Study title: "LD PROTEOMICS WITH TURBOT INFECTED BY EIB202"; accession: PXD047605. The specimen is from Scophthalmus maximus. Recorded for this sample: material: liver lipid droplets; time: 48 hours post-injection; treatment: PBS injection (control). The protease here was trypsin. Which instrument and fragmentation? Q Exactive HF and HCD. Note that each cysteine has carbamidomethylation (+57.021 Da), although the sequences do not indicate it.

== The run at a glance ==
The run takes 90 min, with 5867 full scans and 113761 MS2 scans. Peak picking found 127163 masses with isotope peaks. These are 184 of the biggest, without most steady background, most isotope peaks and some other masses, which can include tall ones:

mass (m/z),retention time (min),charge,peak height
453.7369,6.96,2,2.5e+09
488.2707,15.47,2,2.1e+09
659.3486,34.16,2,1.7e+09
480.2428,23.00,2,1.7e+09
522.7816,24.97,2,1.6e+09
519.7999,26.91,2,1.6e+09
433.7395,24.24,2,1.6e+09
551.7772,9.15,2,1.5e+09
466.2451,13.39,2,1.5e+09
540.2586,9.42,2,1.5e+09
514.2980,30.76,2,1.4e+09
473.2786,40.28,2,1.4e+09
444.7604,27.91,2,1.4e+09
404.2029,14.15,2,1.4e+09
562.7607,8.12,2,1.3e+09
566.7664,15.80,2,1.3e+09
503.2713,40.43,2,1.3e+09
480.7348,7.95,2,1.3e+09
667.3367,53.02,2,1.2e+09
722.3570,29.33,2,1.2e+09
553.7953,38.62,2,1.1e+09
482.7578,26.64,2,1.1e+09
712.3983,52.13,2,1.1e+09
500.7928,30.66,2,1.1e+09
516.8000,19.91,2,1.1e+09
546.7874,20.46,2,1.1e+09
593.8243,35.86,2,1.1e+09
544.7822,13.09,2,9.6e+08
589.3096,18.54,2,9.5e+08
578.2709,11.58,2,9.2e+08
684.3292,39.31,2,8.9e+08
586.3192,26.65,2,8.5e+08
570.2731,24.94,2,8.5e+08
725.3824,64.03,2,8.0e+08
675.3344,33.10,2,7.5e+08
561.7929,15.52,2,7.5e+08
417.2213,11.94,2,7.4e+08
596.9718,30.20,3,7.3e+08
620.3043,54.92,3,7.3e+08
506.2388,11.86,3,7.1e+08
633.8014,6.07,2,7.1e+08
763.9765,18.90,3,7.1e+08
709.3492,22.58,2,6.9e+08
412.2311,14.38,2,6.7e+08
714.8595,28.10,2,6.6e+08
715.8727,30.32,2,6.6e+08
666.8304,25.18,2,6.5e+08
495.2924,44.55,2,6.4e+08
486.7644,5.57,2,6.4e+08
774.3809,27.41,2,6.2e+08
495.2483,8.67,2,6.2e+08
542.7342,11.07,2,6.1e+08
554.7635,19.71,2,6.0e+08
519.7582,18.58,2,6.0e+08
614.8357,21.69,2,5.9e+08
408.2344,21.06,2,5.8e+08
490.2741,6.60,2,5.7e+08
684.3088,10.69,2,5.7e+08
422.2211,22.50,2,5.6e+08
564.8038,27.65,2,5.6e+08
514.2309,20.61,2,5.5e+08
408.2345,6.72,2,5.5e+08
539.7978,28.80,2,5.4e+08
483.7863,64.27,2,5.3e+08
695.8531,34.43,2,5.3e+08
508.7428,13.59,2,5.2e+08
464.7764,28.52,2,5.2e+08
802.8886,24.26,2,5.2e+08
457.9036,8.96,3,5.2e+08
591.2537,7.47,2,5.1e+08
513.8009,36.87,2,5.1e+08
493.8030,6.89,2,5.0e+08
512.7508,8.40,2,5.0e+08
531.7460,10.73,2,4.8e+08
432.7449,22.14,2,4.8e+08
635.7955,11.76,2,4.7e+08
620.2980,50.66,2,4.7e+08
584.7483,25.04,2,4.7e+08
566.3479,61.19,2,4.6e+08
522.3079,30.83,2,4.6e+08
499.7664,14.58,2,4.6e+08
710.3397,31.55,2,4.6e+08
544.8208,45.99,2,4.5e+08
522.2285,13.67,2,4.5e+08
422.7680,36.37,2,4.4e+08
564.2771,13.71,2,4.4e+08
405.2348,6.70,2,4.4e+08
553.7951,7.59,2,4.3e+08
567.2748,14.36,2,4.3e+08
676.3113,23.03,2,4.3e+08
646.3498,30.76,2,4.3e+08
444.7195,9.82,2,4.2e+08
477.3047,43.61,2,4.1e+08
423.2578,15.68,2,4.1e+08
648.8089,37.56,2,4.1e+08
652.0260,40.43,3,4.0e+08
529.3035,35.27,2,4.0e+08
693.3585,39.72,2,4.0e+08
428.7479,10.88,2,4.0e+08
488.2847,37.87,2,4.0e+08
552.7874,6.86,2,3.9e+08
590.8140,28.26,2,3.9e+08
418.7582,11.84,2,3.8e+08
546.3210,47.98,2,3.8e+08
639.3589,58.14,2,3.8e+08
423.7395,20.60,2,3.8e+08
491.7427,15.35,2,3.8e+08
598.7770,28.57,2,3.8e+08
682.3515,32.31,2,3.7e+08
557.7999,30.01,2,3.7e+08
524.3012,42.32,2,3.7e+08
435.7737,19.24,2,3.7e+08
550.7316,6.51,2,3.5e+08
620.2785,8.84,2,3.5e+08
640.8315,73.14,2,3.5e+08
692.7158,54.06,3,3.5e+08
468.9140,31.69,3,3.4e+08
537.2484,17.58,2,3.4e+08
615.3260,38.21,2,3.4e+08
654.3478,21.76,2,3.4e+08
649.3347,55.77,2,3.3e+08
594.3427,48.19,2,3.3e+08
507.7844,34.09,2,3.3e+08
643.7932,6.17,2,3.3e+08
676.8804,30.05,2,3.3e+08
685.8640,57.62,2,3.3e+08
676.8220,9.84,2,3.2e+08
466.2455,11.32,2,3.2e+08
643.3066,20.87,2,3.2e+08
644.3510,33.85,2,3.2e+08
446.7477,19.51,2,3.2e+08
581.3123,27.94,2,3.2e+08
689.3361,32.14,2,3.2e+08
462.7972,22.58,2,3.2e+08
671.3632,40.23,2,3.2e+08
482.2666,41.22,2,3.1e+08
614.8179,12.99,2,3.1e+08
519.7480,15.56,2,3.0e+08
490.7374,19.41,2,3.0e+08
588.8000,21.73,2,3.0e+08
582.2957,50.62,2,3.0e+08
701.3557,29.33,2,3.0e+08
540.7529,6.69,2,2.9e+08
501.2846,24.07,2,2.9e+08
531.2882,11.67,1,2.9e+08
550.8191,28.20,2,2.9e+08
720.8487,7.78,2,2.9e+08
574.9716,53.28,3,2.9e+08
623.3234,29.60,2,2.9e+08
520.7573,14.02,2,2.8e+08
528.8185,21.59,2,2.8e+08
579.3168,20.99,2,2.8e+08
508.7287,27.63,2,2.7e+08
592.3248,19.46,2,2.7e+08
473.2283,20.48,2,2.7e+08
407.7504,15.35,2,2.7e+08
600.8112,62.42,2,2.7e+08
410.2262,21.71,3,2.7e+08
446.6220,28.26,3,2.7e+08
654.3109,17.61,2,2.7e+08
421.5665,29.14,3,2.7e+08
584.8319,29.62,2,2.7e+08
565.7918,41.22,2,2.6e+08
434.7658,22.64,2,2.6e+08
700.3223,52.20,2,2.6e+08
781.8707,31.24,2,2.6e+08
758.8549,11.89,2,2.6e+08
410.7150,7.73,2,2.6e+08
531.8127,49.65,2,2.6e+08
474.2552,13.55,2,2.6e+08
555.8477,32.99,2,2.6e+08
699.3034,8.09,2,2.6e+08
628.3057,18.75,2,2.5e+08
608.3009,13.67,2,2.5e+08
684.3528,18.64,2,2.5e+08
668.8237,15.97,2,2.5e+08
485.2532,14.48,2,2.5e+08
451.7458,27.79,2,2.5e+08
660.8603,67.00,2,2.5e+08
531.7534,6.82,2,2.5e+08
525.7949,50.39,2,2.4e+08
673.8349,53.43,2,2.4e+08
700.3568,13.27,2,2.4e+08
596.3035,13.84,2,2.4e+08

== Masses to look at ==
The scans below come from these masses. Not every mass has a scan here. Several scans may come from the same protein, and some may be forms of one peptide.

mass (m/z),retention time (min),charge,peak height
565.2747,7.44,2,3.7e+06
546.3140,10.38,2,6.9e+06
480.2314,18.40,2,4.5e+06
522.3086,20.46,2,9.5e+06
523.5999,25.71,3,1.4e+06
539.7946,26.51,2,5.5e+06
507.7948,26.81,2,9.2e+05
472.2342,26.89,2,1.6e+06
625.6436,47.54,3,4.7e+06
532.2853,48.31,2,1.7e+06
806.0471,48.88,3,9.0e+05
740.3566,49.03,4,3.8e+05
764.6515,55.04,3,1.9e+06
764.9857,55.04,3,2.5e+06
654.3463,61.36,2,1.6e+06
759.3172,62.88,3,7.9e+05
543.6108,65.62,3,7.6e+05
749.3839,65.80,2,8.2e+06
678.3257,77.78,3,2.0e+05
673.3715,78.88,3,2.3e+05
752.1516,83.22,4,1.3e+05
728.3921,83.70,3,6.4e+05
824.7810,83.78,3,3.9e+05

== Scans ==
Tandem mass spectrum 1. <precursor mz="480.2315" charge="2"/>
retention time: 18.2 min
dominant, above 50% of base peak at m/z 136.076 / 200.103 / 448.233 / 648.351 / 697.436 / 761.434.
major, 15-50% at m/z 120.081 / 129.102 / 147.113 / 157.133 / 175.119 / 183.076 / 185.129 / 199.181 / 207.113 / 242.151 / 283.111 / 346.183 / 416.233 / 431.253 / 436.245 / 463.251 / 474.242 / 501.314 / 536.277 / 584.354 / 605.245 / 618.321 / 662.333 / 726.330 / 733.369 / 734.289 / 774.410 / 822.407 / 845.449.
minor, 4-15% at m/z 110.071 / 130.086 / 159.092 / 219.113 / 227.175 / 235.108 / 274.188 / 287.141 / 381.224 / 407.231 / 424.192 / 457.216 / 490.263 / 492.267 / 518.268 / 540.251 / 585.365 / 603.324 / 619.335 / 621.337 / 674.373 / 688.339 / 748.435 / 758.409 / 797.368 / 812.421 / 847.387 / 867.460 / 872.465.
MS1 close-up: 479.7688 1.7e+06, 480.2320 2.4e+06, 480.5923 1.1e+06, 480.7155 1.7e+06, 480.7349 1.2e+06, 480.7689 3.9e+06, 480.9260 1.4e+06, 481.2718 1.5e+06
Annotated peaks: 129.102 [y1-H2O] | 130.086 [y1-NH3] | 136.076 [immonium Y] | 147.113 [y1] | 283.111 [a2] | 407.231 [y3] | 424.192 [b3] | 448.233 [prec-CH4SO 2+] | 518.268 [y4-H2O] | 536.277 [y4] | 585.365 [y5-CH4SO] | 812.421 [y6]
Ranking:
  M(+15.99)YLEM(+15.99)LK 90%
Protein: Enoyl-CoA delta isomerase 1, mitochondrial (F2P81_014585, A0A6A4SI75)

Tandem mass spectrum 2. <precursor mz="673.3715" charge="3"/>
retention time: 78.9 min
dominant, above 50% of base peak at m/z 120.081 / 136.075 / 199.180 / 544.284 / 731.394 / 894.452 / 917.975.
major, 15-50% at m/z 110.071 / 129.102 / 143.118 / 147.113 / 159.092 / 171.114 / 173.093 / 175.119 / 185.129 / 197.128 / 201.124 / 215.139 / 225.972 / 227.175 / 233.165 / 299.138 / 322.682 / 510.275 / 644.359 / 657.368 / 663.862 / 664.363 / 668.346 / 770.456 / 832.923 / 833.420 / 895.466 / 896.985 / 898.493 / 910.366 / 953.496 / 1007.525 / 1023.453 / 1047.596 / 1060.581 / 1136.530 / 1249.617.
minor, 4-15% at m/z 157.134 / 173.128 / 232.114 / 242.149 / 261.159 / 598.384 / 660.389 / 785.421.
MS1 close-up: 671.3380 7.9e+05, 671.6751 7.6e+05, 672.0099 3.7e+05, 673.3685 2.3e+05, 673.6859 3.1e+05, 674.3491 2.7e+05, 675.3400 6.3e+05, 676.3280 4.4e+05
Annotated peaks: 129.102 [y1-H2O] | 136.075 [immonium Y] | 147.113 [y1] | 173.093 [b2] | 322.682 [y6 2+] | 644.359 [y6] | 731.394 [y7] | 894.452 [y8] | 898.493 [b9] | 1007.525 [y9]
Ranking:
  ATEIALELGLLYSPSEALK 90%
Protein: Enoyl-CoA delta isomerase 1, mitochondrial (F2P81_014585, A0A6A4SI75)

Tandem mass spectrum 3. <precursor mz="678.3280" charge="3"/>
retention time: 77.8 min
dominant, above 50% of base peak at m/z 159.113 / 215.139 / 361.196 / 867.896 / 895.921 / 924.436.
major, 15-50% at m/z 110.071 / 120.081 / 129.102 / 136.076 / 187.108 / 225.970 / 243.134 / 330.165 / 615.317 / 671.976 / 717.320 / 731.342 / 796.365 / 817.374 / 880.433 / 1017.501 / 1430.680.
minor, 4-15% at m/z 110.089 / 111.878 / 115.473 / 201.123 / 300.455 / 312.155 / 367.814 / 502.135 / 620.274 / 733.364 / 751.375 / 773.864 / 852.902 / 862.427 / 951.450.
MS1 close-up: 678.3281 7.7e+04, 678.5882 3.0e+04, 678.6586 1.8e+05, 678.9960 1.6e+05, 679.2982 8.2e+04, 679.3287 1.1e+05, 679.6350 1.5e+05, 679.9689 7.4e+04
Annotated peaks: 110.071 [immonium H] | 120.081 [immonium F] | 201.123 [int SL] | 215.139 [a2] | 243.134 [b2] | 312.155 [b3-H2O] | 330.165 [b3] | 361.196 [y2] | 620.274 [y5] | 731.342 [y12 2+] | 733.364 [y6] | 862.427 [y7-H2O] | 880.433 [y7] | 895.921 [y15 2+] | 1017.501 [y8]
Ranking:
  LESLESDLEHFLGSDWR 99%
Protein: heme oxygenase (biliverdin-producing) (hmox1a, A0A8D3CDL6)

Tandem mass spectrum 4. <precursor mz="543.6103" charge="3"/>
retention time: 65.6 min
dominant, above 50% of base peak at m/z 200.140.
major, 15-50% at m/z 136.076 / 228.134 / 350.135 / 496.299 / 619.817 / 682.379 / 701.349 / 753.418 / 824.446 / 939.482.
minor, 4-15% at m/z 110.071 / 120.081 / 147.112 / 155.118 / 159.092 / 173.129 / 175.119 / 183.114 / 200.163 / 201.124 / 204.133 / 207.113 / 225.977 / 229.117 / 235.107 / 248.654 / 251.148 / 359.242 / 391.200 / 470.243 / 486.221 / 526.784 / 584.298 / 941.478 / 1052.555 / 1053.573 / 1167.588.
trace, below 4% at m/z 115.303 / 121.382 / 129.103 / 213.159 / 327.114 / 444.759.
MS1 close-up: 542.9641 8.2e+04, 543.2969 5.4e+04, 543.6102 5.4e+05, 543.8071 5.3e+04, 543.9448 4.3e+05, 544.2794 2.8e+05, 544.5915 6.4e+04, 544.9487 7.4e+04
Annotated peaks: 110.071 [immonium H] | 136.076 [immonium Y] | 159.092 [immonium W] | 175.119 [y1] | 200.140 [a2] | 201.124 [int DI-CO] | 207.113 [int YA-CO] | 228.134 [b2] | 229.117 [int DI] | 235.107 [int YA] | 248.654 [y4 2+] | 350.135 [int YAD] | 359.242 [y3] | 391.200 [b3] | 470.243 [y8 2+] | 496.299 [y4] | 526.784 [y9 2+] | 584.298 [y10 2+] | 619.817 [y11 2+] | 682.379 [y5] | 701.349 [y12 2+] | 753.418 [y6] | 824.446 [y7] | 939.482 [y8] | 1052.555 [y9] | 1167.588 [y10]
Ranking:
  NLYADIDAAWHALR 99%
Protein: palmitoyl-protein hydrolase (F2P81_000706, A0A6A4TLS2)

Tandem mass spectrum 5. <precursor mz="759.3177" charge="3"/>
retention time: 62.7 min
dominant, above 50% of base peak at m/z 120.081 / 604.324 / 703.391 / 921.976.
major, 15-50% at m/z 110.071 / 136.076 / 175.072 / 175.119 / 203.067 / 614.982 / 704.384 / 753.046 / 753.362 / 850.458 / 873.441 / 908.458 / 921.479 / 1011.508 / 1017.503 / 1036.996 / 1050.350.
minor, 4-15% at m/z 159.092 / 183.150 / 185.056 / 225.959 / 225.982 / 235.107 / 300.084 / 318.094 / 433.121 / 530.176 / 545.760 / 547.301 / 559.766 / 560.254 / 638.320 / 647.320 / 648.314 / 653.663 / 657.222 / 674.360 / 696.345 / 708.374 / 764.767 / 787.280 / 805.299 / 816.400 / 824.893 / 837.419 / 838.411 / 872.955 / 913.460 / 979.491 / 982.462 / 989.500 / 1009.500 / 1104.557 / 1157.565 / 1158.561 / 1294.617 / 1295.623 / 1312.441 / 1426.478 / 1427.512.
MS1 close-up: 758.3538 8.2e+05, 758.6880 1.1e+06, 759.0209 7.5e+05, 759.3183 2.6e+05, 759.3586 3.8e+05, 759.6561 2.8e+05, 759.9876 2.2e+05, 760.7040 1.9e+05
Annotated peaks: 110.071 [immonium H] | 120.081 [immonium F] | 136.076 [immonium Y] | 175.119 [y1] | 547.301 [y4] | 604.324 [y5] | 703.391 [y6] | 787.280 [b13 2+] | 850.458 [y7] | 1050.350 [b9] | 1312.441 [b11] | 1426.478 [b12]
Ranking:
  YSDEHGDMDFDNFVGCLVR 90%
Protein: Calpain, small subunit 1 b (capns1b, A0A2U9B6B0)
Likely co-fragmented peptide: DSDDPLSHIHFTAEGEVTFR, 3+, precursor 758.35. Ions: 203.067 [b2] | 318.094 [b3] | 433.121 [b4] | 530.176 [b5] | 1009.500 [y9]

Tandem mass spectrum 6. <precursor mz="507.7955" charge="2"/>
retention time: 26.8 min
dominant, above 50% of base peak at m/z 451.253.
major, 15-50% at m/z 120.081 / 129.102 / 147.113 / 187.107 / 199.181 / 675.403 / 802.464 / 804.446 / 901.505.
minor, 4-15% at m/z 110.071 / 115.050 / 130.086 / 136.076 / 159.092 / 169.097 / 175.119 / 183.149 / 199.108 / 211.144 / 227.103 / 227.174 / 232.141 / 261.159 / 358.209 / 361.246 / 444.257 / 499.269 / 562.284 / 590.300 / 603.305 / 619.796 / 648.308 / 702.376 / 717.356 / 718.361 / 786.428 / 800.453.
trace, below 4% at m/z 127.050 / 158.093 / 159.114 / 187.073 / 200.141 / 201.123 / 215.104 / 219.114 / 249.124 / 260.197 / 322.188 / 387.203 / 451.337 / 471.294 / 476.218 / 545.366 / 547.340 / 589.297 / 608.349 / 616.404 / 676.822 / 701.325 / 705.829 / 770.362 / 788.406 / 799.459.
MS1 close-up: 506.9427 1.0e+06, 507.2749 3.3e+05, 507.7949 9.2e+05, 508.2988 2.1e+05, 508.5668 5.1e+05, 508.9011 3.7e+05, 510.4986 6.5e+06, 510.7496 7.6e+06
Annotated peaks: 129.102 [y1-H2O] | 130.086 [y1-NH3] | 147.113 [y1] | 183.149 [a2] | 211.144 [b2] | 260.197 [y2] | 451.253 [y9 2+] | 547.340 [y5] | 675.403 [y7] | 786.428 [y8-H2O] | 804.446 [y8] | 901.505 [y9]
Ranking:
  LPEGALSSIK 99%
Protein: Chloride intracellular channel protein 2 (SMAX5B_015151, A0A2U9CET4)

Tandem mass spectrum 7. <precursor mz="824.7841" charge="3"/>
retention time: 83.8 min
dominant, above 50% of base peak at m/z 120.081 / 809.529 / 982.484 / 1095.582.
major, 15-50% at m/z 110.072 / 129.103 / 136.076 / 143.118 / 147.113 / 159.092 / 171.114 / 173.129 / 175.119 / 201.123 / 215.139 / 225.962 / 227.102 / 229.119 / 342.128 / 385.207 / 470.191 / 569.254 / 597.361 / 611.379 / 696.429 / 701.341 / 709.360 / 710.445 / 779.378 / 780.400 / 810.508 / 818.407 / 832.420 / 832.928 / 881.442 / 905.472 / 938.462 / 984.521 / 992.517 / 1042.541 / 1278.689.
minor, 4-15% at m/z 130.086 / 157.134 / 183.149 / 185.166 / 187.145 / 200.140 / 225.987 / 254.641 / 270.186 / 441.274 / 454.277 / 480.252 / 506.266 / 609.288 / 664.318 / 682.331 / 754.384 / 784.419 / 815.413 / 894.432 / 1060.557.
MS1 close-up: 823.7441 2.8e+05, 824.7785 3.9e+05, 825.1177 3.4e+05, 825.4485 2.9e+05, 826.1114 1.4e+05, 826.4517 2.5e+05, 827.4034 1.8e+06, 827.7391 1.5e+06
Annotated peaks: 129.103 [a2] | 130.086 [y1-NH3] | 147.113 [y1] | 270.186 [b3] | 441.274 [int LVDL] | 470.191 [int PEDQ] | 480.252 [y4] | 597.361 [b6] | 709.360 [y6] | 710.445 [b7] | 780.400 [y7] | 809.529 [b8] | 832.420 [y15 2+] | 832.928 [y15 2+ 13C] | 881.442 [y8] | 982.484 [y9] | 1095.582 [y10] | 1278.689 [b12]
Ranking:
  VGLVDLLVPEDQVLTTATQTMTK 99%
Protein: Enoyl-CoA delta isomerase 1, mitochondrial (F2P81_014585, A0A6A4SI75)

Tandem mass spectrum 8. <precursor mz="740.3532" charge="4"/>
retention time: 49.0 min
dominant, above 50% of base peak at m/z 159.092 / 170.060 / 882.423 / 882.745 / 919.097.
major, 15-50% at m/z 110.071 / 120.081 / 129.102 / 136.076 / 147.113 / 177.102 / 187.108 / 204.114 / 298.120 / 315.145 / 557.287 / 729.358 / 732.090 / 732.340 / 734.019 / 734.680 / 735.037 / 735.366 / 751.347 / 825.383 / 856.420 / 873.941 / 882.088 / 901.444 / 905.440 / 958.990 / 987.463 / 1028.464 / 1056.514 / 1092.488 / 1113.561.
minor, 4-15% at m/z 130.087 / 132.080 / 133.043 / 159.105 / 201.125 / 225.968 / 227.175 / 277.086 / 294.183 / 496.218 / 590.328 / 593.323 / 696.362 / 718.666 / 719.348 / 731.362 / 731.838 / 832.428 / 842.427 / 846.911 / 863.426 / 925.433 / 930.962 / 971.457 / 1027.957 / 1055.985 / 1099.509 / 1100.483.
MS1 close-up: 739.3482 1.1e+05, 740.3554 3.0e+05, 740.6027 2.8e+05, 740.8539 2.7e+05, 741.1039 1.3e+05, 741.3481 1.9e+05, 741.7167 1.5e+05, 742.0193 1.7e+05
Annotated peaks: 110.071 [immonium H] | 120.081 [immonium F] | 129.102 [y1-H2O] | 130.087 [y1-NH3] | 133.043 [immonium C(cam)] | 136.076 [immonium Y] | 147.113 [y1] | 159.092 [immonium W] | 294.183 [y2] | 298.120 [b2-NH3] | 315.145 [b2] | 557.287 [y10 2+] | 590.328 [y5] | 825.383 [y22 3+] | 882.088 [y24 3+] | 882.423 [y24 3+ 13C] | 987.463 [y18 2+] | 1055.985 [y19 2+] | 1099.509 [y20 2+] | 1113.561 [y10]
Ranking:
  WQGIYLSHDNDCSGVIGSHELPQAFK 90%
Protein: Calpain, small subunit 1 b (capns1b, A0A2U9B6B0)

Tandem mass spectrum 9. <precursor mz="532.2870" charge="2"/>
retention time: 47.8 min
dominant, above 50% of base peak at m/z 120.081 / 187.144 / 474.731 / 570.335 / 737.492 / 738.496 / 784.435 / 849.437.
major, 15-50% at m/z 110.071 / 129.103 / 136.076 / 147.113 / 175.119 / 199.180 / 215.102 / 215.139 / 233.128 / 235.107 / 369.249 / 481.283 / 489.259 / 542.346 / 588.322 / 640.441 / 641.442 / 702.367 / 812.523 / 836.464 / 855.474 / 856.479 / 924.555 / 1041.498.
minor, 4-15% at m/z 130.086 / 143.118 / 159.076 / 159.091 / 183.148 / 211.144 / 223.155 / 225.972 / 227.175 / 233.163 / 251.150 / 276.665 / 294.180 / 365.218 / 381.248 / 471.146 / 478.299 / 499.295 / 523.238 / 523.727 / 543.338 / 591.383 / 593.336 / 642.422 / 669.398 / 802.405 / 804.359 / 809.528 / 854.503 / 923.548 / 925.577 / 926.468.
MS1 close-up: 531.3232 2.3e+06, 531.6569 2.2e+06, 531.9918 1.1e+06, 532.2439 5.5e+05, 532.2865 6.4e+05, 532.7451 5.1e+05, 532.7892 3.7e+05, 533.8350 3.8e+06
Annotated peaks: 120.081 [immonium F] | 159.091 [immonium W] | 175.119 [y1] | 187.144 [a2] | 215.139 [b2] | 489.259 [y3] | 588.322 [y4] | 702.367 [y5] | 849.437 [y6]
Ranking:
  TLFNVWQR 99%
Protein: a variant or close relative of Chloride intracellular channel protein 2 (SMAX5B_015151, A0A2U9CET4)
Likely co-fragmented peptide: RGVVSAVDAPPVALLK, 3+, precursor 531.32. Ions: 147.113 [y1] | 499.295 [b5] | 570.335 [b6] | 640.441 [y6] | 737.492 [y7] | 784.435 [b8] | 855.474 [b9]

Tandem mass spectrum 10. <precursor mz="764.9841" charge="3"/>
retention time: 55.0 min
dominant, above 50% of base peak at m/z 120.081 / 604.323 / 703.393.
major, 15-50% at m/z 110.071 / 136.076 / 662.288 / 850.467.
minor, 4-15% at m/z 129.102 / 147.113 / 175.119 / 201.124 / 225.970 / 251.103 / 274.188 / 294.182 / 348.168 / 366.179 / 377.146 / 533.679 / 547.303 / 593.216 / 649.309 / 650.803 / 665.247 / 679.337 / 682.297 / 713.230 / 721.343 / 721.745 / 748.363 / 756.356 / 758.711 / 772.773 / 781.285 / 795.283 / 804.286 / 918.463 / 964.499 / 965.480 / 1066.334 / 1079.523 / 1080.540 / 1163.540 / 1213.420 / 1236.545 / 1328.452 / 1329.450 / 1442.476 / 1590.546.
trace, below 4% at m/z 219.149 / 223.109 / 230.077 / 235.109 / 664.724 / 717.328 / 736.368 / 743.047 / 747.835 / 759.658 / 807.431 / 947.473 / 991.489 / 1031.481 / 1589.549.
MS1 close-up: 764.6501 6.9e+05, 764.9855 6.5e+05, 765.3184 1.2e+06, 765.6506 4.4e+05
Annotated peaks: 110.071 [immonium H] | 120.081 [immonium F] | 136.076 [immonium Y] | 175.119 [y1] | 223.109 [a2] | 230.077 [int DN] | 251.103 [b2] | 274.188 [y2] | 377.146 [int FDN] | 533.679 [b9 2+] | 547.303 [y4] | 604.323 [y5] | 664.724 [b11 2+] | 703.393 [y6] | 713.230 [b12-NH3 2+] | 721.745 [b12 2+] | 795.283 [b13 2+] | 804.286 [b7] | 850.467 [y7] | 947.473 [y8-NH3] | 964.499 [y8] | 1066.334 [b9] | 1079.523 [y9] | 1213.420 [b10] | 1328.452 [b11] | 1329.450 [b11 13C] | 1442.476 [b12] | 1589.549 [b13] | 1590.546 [b13 13C]
Ranking:
  YSDEHGDM(+15.99)DFDNFVGCLVR isolated at M+1 99%
Protein: Calpain, small subunit 1 b (capns1b, A0A2U9B6B0)

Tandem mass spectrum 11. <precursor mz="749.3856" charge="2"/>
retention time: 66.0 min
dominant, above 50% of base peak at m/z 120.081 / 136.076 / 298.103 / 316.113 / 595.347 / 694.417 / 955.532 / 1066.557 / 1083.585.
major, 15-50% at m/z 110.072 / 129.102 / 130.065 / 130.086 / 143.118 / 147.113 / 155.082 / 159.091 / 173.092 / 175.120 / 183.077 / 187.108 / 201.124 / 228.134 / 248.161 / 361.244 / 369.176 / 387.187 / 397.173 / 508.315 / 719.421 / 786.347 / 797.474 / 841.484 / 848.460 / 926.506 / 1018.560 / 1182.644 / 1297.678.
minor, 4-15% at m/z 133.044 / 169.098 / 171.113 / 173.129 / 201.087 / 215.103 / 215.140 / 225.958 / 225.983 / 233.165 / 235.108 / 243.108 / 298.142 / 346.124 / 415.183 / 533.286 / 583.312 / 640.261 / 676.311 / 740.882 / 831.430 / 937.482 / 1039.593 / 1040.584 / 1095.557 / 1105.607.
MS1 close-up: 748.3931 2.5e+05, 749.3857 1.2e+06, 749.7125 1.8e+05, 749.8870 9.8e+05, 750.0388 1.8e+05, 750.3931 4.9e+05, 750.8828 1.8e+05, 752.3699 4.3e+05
Annotated peaks: 120.081 [immonium F] | 129.102 [y1-H2O] | 130.086 [y1-NH3] | 147.113 [y1] | 169.098 [int VS-H2O] | 173.092 [a2] | 183.077 [b2-H2O] | 187.108 [int VS] | 201.087 [b2] | 215.103 [int DV] | 215.140 [int IT] | 228.134 [int VQ] | 235.108 [int SF] | 243.108 [int QN] | 248.161 [y2] | 298.103 [b3-H2O] | 316.113 [b3] | 361.244 [y3] | 387.187 [a4] | 397.173 [b4-H2O] | 415.183 [b4] | 508.315 [y4] | 533.286 [y9-H2O 2+] | 583.312 [y10-NH3 2+] | 595.347 [y5] | 640.261 [b6-NH3] | 694.417 [y6] | 786.347 [b7-H2O] | 841.484 [y7] | 955.532 [y8] | 1066.557 [y9-NH3] | 1083.585 [y9] | 1182.644 [y10] | 1297.678 [y11]
Ranking:
  EADVQNFVSFITK 99%
Protein: Enoyl-CoA delta isomerase 1, mitochondrial (F2P81_014585, A0A6A4SI75)

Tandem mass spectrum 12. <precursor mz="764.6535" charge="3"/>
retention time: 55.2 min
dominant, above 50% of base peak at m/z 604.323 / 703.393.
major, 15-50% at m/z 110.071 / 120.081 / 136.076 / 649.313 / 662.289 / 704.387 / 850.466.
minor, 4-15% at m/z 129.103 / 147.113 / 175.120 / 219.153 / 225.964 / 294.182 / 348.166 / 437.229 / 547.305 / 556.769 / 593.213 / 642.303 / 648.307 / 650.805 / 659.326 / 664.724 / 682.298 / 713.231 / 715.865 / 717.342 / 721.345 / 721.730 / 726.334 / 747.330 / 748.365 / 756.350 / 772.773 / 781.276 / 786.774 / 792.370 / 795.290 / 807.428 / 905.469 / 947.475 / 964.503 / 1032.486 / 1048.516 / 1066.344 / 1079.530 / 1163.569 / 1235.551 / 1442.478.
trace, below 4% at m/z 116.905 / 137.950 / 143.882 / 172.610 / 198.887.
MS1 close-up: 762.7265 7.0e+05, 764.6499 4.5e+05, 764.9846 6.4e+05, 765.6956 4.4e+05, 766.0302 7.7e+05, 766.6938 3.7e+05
Against scan 5, the neutral mass is about 16.01 Da heavier. The peaks in common include scan 5's y1, y4, y5, y6 and y7. Shifted by that mass, divided by the ion's charge: scan 5's b9 to 1066.344, b12 to 1442.478, b13 2+ to 795.290.
Annotated peaks: 110.071 [immonium H] | 120.081 [immonium F] | 136.076 [immonium Y] | 175.120 [y1] | 547.305 [y4] | 604.323 [y5] | 664.724 [b11 2+] | 703.393 [y6] | 713.231 [b12-NH3 2+] | 786.774 [b13-NH3 2+] | 795.290 [b13 2+] | 850.466 [y7] | 947.475 [y8-NH3] | 964.503 [y8] | 1066.344 [b9] | 1079.530 [y9] | 1442.478 [b12]
Ranking:
  YSDEHGDM(+15.99)DFDNFVGCLVR 90%
Protein: Calpain, small subunit 1 b (capns1b, A0A2U9B6B0)

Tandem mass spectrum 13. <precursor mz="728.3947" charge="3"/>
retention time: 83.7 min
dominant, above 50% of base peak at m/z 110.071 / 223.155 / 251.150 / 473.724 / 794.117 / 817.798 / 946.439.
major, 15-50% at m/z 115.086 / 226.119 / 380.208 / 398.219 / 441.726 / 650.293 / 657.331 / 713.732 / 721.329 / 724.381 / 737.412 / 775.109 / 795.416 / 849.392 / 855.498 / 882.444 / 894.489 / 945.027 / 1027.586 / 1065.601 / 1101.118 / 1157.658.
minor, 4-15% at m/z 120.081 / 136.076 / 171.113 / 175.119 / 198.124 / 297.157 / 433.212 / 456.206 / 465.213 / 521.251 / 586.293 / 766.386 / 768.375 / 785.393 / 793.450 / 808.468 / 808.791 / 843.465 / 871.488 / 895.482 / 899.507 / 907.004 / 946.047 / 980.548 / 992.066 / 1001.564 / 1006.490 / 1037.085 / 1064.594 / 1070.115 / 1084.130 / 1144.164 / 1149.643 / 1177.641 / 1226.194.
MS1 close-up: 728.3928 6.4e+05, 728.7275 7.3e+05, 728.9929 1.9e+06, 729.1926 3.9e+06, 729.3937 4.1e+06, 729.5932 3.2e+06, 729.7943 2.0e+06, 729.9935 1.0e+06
Annotated peaks: 120.081 [immonium F] | 136.076 [immonium Y] | 398.219 [y6 2+] | 724.381 [y5] | 795.416 [y6] | 894.489 [y7] | 1006.490 [b9] | 1064.594 [y9]
Ranking:
  YSIGLNETQLGIVAPFWFK 90%
Protein: Enoyl-CoA delta isomerase 1, mitochondrial (F2P81_014585, A0A6A4SI75)
Likely co-fragmented peptide: HIFPPNLERPTLAVVGFIHALGAIMPQAEM(+15.99)QAR, 5+, precursor 728.99. Ions: 175.119 [y1] | 251.150 [b2] | 521.251 [y4] | 650.293 [y5] | 721.329 [y6] | 849.392 [y7] | 946.439 [y8]

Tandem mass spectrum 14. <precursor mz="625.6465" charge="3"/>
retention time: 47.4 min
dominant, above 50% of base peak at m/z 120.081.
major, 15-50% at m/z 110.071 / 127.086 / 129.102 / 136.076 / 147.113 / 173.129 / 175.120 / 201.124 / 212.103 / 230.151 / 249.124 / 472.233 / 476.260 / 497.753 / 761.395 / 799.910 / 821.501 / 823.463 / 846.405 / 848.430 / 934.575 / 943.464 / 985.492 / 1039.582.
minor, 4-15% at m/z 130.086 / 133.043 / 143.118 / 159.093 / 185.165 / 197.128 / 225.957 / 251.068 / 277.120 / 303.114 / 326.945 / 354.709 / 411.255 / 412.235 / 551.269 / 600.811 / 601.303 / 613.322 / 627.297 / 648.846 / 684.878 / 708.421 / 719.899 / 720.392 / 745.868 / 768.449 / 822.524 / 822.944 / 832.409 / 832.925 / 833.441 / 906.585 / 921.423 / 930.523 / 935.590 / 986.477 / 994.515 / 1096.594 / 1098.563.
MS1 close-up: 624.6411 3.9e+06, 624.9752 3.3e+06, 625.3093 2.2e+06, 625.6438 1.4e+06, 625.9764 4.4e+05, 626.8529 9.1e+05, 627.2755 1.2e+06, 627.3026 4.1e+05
Annotated peaks: 110.071 [immonium H] | 120.081 [immonium F] | 133.043 [immonium C(cam)] | 175.120 [y1] | 249.124 [a2] | 277.120 [b2] | 303.114 [int CAA] | 551.269 [y5] | 648.846 [y12 2+] | 719.899 [y14 2+] | 761.395 [y7] | 799.910 [y15 2+] | 848.430 [y8] | 985.492 [y9] | 1098.563 [y10]
Ranking:
  FECAAVVLHSPLTSGMR 99%
Protein: palmitoyl-protein hydrolase (F2P81_000706, A0A6A4TLS2)

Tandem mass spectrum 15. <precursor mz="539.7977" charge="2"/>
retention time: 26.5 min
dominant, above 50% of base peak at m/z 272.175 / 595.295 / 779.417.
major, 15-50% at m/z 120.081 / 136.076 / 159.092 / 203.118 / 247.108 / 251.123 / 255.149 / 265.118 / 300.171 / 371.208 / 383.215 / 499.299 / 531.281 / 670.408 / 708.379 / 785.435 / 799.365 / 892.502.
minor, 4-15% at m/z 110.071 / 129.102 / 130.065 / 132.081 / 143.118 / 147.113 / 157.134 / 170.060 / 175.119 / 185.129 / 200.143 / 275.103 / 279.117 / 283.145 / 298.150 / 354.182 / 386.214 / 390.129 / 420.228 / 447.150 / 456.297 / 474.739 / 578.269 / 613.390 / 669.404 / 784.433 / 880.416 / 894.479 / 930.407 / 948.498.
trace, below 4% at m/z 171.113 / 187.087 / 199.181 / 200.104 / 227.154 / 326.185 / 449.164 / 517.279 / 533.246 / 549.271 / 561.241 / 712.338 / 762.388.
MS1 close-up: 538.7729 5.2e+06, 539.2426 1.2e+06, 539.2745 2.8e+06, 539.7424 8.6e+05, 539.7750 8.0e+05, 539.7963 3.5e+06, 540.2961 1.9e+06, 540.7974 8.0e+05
Annotated peaks: 110.071 [immonium H] | 157.134 [int LA-CO] | 159.092 [immonium W] | 175.119 [y1] | 185.129 [int LA] | 272.175 [a2] | 298.150 [y5 2+] | 300.171 [b2] | 371.208 [b3] | 383.215 [y3] | 531.281 [prec-NH3 2+] | 578.269 [y5-NH3] | 595.295 [y5] | 708.379 [y6] | 762.388 [y7-NH3] | 779.417 [y7] | 892.502 [y8]
Ranking:
  WLAIPDHAR 90%
Protein: Enoyl-CoA delta isomerase 1, mitochondrial (F2P81_014585, A0A6A4SI75)
Likely co-fragmented peptide: EYDGLLNPR, 2+, precursor 538.77. Ions: 386.214 [y3] | 499.299 [y4] | 669.404 [y6] | 784.433 [y7]

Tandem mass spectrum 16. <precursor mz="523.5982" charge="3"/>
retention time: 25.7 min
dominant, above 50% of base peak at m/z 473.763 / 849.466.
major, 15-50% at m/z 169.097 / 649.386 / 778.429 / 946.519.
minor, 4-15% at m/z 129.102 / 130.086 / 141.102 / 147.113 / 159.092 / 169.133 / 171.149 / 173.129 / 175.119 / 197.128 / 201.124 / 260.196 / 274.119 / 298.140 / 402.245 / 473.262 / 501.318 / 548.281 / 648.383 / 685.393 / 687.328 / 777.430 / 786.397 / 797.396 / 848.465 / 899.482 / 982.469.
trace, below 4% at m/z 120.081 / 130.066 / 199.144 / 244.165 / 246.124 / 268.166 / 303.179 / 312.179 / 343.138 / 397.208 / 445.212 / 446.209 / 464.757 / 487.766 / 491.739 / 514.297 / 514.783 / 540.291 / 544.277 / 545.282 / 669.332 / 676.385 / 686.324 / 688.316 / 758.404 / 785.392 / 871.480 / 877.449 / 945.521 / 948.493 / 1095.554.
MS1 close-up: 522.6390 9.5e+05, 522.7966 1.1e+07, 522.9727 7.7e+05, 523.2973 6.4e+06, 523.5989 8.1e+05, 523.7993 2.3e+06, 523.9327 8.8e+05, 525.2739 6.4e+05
Annotated peaks: 159.092 [immonium W] | 173.129 [a2] | 175.119 [y1] | 201.124 [b2] | 312.179 [y2] | 491.739 [y8 2+] | 540.291 [y4] | 548.281 [y9 2+] | 669.332 [y5] | 797.396 [y6] | 982.469 [y8] | 1095.554 [y9]
Ranking:
  LSSWLGQQEDIHR 90%
Protein: Chloride intracellular channel protein 2 (SMAX5B_015151, A0A2U9CET4)
Likely co-fragmented peptide: VPAEFVVQR, 2+, precursor 522.80. Ions: 197.128 [b2] | 268.166 [b3] | 303.179 [y2] | 397.208 [b4] | 402.245 [y3] | 501.318 [y4] | 544.277 [b5] | 648.383 [y5] | 777.430 [y6] | 848.465 [y7] | 945.521 [y8]

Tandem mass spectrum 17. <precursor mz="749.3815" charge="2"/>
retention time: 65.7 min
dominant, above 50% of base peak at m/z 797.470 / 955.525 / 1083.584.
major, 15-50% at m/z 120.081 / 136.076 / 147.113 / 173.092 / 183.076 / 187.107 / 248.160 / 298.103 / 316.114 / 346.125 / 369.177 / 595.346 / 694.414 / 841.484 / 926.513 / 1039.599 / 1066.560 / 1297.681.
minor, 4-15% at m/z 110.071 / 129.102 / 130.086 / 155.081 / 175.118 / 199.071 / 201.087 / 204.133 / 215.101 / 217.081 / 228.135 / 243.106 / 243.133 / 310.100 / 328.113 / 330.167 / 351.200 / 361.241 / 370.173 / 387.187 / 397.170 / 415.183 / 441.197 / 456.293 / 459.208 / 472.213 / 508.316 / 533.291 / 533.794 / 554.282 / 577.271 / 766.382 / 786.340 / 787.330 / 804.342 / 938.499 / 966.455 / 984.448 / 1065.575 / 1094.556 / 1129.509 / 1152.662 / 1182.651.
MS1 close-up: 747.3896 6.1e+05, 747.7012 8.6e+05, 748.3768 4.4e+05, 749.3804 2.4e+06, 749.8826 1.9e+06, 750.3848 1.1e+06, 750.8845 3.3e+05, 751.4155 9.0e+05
Same precursor as scan 11 and at about the same time. Shared peaks include that scan's y4, y5, y6, y7, y8, y9, y10 and y11.
Annotated peaks: 120.081 [immonium F] | 129.102 [y1-H2O] | 130.086 [y1-NH3] | 147.113 [y1] | 173.092 [a2] | 183.076 [b2-H2O] | 187.107 [int VS] | 201.087 [b2] | 215.101 [int DV] | 228.135 [int VQ] | 248.160 [y2] | 298.103 [b3-H2O] | 316.114 [b3] | 361.241 [y3] | 387.187 [a4] | 397.170 [b4-H2O] | 415.183 [b4] | 508.316 [y4] | 533.291 [y9-H2O 2+] | 533.794 [y9-H2O 2+ 13C] | 595.346 [y5] | 694.414 [y6] | 786.340 [b7-H2O] | 787.330 [b7-NH3] | 841.484 [y7] | 938.499 [y8-NH3] | 955.525 [y8] | 1065.575 [y9-H2O] | 1066.560 [y9-NH3] | 1083.584 [y9] | 1182.651 [y10] | 1297.681 [y11]
Ranking:
  EADVQNFVSFITK 99%
Protein: Enoyl-CoA delta isomerase 1, mitochondrial (F2P81_014585, A0A6A4SI75)

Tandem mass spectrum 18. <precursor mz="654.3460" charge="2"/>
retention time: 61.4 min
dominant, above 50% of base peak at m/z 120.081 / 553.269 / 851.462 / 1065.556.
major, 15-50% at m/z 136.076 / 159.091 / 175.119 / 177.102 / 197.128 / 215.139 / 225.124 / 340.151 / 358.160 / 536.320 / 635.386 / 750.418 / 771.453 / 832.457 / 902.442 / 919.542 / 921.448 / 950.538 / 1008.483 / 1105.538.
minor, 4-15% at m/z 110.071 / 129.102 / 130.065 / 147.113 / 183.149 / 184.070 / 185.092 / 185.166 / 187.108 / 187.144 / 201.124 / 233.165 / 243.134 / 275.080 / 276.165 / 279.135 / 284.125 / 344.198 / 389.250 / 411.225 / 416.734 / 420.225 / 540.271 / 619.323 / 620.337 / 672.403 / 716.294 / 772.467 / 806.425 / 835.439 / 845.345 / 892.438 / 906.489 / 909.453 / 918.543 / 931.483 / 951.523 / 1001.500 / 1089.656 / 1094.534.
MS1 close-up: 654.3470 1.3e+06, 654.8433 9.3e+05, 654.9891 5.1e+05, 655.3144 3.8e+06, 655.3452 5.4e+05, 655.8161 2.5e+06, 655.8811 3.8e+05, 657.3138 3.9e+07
Annotated peaks: 120.081 [immonium F] | 175.119 [y1] | 201.124 [int VT] | 215.139 [a2] | 225.124 [b2-H2O] | 243.134 [b2] | 276.165 [y2] | 340.151 [b3-H2O] | 358.160 [b3] | 389.250 [y3] | 536.320 [y4] | 540.271 [b5-H2O] | 635.386 [y5] | 750.418 [y6] | 851.462 [y7] | 950.538 [y8] | 1065.556 [y9]
Ranking:
  ELDVTDVFLTR 99%
Protein: palmitoyl-protein hydrolase (F2P81_000706, A0A6A4TLS2)
Likely co-fragmented peptide: GFPSDWSLSWK, 2+, precursor 655.31. Ions: 147.113 [y1] | 420.225 [y3] | 620.337 [y5] | 921.448 [y7] | 1008.483 [y8] | 1105.538 [y9]

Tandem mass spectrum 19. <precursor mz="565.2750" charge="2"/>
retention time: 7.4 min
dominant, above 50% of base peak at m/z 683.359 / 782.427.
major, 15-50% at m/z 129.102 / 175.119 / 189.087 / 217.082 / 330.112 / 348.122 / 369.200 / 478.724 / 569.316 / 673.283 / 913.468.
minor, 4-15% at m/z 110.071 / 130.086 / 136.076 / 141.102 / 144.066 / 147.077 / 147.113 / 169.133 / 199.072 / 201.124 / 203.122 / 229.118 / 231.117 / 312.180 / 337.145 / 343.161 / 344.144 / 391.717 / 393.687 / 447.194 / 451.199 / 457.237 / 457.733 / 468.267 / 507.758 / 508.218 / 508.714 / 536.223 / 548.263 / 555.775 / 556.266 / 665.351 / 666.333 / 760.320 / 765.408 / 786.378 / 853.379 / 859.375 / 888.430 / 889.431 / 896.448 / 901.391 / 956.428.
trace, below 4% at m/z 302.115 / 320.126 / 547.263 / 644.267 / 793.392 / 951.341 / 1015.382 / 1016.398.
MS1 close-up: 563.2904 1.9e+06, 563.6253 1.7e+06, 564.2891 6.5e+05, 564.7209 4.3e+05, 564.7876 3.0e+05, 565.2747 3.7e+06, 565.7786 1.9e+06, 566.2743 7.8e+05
Annotated peaks: 110.071 [immonium H] | 175.119 [y1] | 189.087 [a2] | 199.072 [b2-H2O] | 201.124 [int TV] | 203.122 [int MV-CO] | 217.082 [b2] | 231.117 [int MV] | 312.180 [y2] | 320.126 [a3] | 330.112 [b3-H2O] | 348.122 [b3] | 369.200 [y3] | 391.717 [y7 2+] | 447.194 [b4] | 457.237 [y8 2+] | 468.267 [y4] | 507.758 [y9 2+] | 556.266 [prec-H2O 2+] | 569.316 [y5] | 644.267 [b6-H2O] | 665.351 [y6-H2O] | 666.333 [y6-NH3] | 683.359 [y6] | 765.408 [y7-NH3] | 782.427 [y7] | 896.448 [y8-NH3] | 913.468 [y8]
Ranking:
  DTMVNTVGHR 99%
Protein: Enoyl-CoA delta isomerase 1, mitochondrial (F2P81_014585, A0A6A4SI75)

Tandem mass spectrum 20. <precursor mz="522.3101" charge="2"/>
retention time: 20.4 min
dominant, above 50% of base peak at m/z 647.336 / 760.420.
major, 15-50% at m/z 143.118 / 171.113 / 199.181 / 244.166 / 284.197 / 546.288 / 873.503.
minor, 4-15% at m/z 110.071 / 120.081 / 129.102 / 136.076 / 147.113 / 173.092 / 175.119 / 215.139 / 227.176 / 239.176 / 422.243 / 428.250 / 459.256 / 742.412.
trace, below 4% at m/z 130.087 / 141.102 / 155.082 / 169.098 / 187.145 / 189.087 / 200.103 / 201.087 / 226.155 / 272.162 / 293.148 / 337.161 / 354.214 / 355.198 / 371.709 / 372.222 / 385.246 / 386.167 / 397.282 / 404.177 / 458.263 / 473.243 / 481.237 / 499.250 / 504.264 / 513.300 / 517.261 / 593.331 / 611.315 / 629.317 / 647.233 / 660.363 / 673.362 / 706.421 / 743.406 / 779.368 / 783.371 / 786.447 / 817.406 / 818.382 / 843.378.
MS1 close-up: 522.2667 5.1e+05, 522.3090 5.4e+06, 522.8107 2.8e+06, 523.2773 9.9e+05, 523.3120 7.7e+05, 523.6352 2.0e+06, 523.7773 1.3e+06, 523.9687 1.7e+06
Annotated peaks: 129.102 [y1-H2O] | 130.087 [y1-NH3] | 143.118 [a2] | 147.113 [y1] | 171.113 [b2] | 187.145 [int IT-CO] | 189.087 [int TS] | 199.181 [int LI-CO] | 215.139 [int IT] | 226.155 [y2-H2O] | 227.176 [int LI] | 244.166 [y2] | 284.197 [b3] | 354.214 [y3-H2O] | 355.198 [y3-NH3] | 371.709 [y7-H2O 2+] | 372.222 [y3] | 397.282 [b4] | 404.177 [int TSSQ] | 428.250 [y8-H2O 2+] | 459.256 [y4] | 513.300 [prec-H2O 2+] | 546.288 [y5] | 647.336 [y6] | 742.412 [y7-H2O] | 760.420 [y7] | 873.503 [y8]
Ranking:
  GLIITSSQPK 99%
Protein: Enoyl-CoA delta isomerase 1, mitochondrial (F2P81_014585, A0A6A4SI75)

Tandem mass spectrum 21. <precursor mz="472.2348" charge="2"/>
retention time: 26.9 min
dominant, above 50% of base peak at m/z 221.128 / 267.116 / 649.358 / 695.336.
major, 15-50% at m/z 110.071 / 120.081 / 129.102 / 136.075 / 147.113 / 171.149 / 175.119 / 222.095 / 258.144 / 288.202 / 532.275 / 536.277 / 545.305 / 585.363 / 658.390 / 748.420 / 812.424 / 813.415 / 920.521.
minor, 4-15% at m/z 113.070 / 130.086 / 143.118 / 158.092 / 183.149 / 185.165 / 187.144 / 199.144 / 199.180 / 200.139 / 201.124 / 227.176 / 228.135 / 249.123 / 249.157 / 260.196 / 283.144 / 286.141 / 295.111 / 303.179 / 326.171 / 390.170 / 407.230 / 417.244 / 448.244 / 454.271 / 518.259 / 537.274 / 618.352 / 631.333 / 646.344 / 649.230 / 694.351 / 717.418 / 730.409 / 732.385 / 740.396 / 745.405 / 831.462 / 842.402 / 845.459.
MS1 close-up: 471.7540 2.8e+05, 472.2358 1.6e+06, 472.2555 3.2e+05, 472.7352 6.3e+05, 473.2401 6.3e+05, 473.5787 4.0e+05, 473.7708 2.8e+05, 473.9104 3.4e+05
Against scan 1, the neutral mass is about 15.99 Da lighter. Recurring here: that scan's y1, y3, y4 and y6.
Annotated peaks: 129.102 [y1-H2O] | 130.086 [y1-NH3] | 136.075 [immonium Y] | 147.113 [y1] | 260.196 [y2] | 267.116 [a2] | 295.111 [b2] | 390.170 [int LEM(+15.99)] | 407.230 [y3] | 518.259 [y4-H2O] | 536.277 [y4] | 585.363 [y5-CH4SO] | 649.358 [y5] | 748.420 [y6-CH4SO] | 812.424 [y6]
Ranking:
  MYLEM(+15.99)LK 99%
Protein: Enoyl-CoA delta isomerase 1, mitochondrial (F2P81_014585, A0A6A4SI75)

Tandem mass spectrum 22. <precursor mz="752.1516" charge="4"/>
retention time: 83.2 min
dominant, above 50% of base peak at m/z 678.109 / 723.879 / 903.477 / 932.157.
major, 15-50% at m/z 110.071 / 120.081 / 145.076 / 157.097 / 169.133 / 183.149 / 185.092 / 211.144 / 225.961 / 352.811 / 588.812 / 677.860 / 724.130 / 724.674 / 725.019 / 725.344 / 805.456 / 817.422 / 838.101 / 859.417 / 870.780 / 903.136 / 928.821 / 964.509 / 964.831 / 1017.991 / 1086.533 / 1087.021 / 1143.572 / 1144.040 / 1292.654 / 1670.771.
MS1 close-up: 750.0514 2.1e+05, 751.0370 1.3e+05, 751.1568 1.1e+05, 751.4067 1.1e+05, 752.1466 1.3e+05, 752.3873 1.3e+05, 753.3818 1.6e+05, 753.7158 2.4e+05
Annotated peaks: 110.071 [immonium H] | 120.081 [immonium F] | 183.149 [a2] | 211.144 [b2] | 588.812 [y10 2+] | 677.860 [b13-H2O 2+] | 724.674 [y19 3+] | 805.456 [y7] | 870.780 [y23 3+] | 903.136 [y24 3+] | 903.477 [y24 3+ 13C] | 932.157 [y25 3+] | 964.509 [y26 3+] | 1017.991 [y18 2+] | 1086.533 [y19 2+]
Ranking:
  IPSPVLIIHGTEDEVIDFSHGLALFER isolated at M+1 90%
Protein: palmitoyl-protein hydrolase (F2P81_000706, A0A6A4TLS2)

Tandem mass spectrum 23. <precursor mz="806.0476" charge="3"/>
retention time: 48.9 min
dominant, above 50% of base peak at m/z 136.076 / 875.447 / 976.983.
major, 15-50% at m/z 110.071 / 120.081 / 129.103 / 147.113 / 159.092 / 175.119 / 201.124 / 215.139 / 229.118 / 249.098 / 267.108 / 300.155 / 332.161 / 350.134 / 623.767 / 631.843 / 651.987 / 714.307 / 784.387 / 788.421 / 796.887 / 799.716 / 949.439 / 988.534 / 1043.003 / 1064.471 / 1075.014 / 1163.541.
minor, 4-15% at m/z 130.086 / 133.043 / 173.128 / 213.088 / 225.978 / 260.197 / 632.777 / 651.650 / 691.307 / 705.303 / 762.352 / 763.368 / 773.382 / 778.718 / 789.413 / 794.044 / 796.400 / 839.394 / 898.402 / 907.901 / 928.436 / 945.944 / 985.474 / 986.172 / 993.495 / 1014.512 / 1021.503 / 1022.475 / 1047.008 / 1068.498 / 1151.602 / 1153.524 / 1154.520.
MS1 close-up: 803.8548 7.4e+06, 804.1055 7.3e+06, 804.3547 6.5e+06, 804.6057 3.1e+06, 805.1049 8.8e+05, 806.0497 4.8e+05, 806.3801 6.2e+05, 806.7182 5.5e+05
Annotated peaks: nothing assigned
Ranking: no reliable match

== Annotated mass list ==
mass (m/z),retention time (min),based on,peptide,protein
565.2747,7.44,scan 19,DTMVNTVGHR,"Enoyl-CoA delta isomerase 1, mitochondrial (A0A6A4SI75)"
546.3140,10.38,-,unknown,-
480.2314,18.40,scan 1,M(+15.99)YLEM(+15.99)LK,"Enoyl-CoA delta isomerase 1, mitochondrial (A0A6A4SI75)"
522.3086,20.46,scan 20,GLIITSSQPK,"Enoyl-CoA delta isomerase 1, mitochondrial (A0A6A4SI75)"
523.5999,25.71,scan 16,LSSWLGQQEDIHR,Chloride intracellular channel protein 2 (A0A2U9CET4)
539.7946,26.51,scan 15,WLAIPDHAR,"Enoyl-CoA delta isomerase 1, mitochondrial (A0A6A4SI75)"
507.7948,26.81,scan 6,LPEGALSSIK,Chloride intracellular channel protein 2 (A0A2U9CET4)
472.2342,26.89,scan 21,MYLEM(+15.99)LK,"Enoyl-CoA delta isomerase 1, mitochondrial (A0A6A4SI75)"
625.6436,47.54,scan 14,FECAAVVLHSPLTSGMR,palmitoyl-protein hydrolase (A0A6A4TLS2)
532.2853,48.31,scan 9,TLFNVWQR,a variant or close relative of Chloride intracellular channel protein 2 (A0A2U9CET4)
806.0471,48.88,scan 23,unknown,-
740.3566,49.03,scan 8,WQGIYLSHDNDCSGVIGSHELPQAFK,capns1b
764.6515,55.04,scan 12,YSDEHGDM(+15.99)DFDNFVGCLVR,capns1b
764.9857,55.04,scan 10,YSDEHGDM(+15.99)DFDNFVGCLVR isolated at M+1,capns1b
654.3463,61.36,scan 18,ELDVTDVFLTR,palmitoyl-protein hydrolase (A0A6A4TLS2)
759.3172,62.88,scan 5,YSDEHGDMDFDNFVGCLVR,capns1b
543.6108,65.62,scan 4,NLYADIDAAWHALR,palmitoyl-protein hydrolase (A0A6A4TLS2)
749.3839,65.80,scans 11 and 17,EADVQNFVSFITK,"Enoyl-CoA delta isomerase 1, mitochondrial (A0A6A4SI75)"
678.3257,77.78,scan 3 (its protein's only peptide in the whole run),LESLESDLEHFLGSDWR,hmox1a (rests on one peptide)
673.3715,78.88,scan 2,ATEIALELGLLYSPSEALK,"Enoyl-CoA delta isomerase 1, mitochondrial (A0A6A4SI75)"
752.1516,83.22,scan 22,IPSPVLIIHGTEDEVIDFSHGLALFER isolated at M+1,palmitoyl-protein hydrolase (A0A6A4TLS2)
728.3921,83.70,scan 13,YSIGLNETQLGIVAPFWFK,"Enoyl-CoA delta isomerase 1, mitochondrial (A0A6A4SI75)"
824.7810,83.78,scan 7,VGLVDLLVPEDQVLTTATQTMTK,"Enoyl-CoA delta isomerase 1, mitochondrial (A0A6A4SI75)"

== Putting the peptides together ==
- Scans 1, 2, 7, 11, 13, 15, 17, 19, 20 and 21: 8 peptides of Enoyl-CoA delta isomerase 1, mitochondrial (F2P81_014585, A0A6A4SI75). These scans cover residues 102-111, 181-260, 280-292 and 301-307 of its 311 residues.
- Scans 4, 14, 18 and 22: 4 peptides of palmitoyl-protein hydrolase (F2P81_000706, A0A6A4TLS2). These scans cover residues 141-151, 220-233, 262-278 and 302-328 of its 369 residues.
- Scans 5, 8, 10 and 12: 2 peptides of Calpain, small subunit 1 b (capns1b, A0A2U9B6B0). These scans cover residues 122-147 and 165-183 of its 216 residues.
- Scans 6, 9 and 16: 3 peptides of Chloride intracellular channel protein 2 (SMAX5B_015151, A0A2U9CET4) or of its close relatives.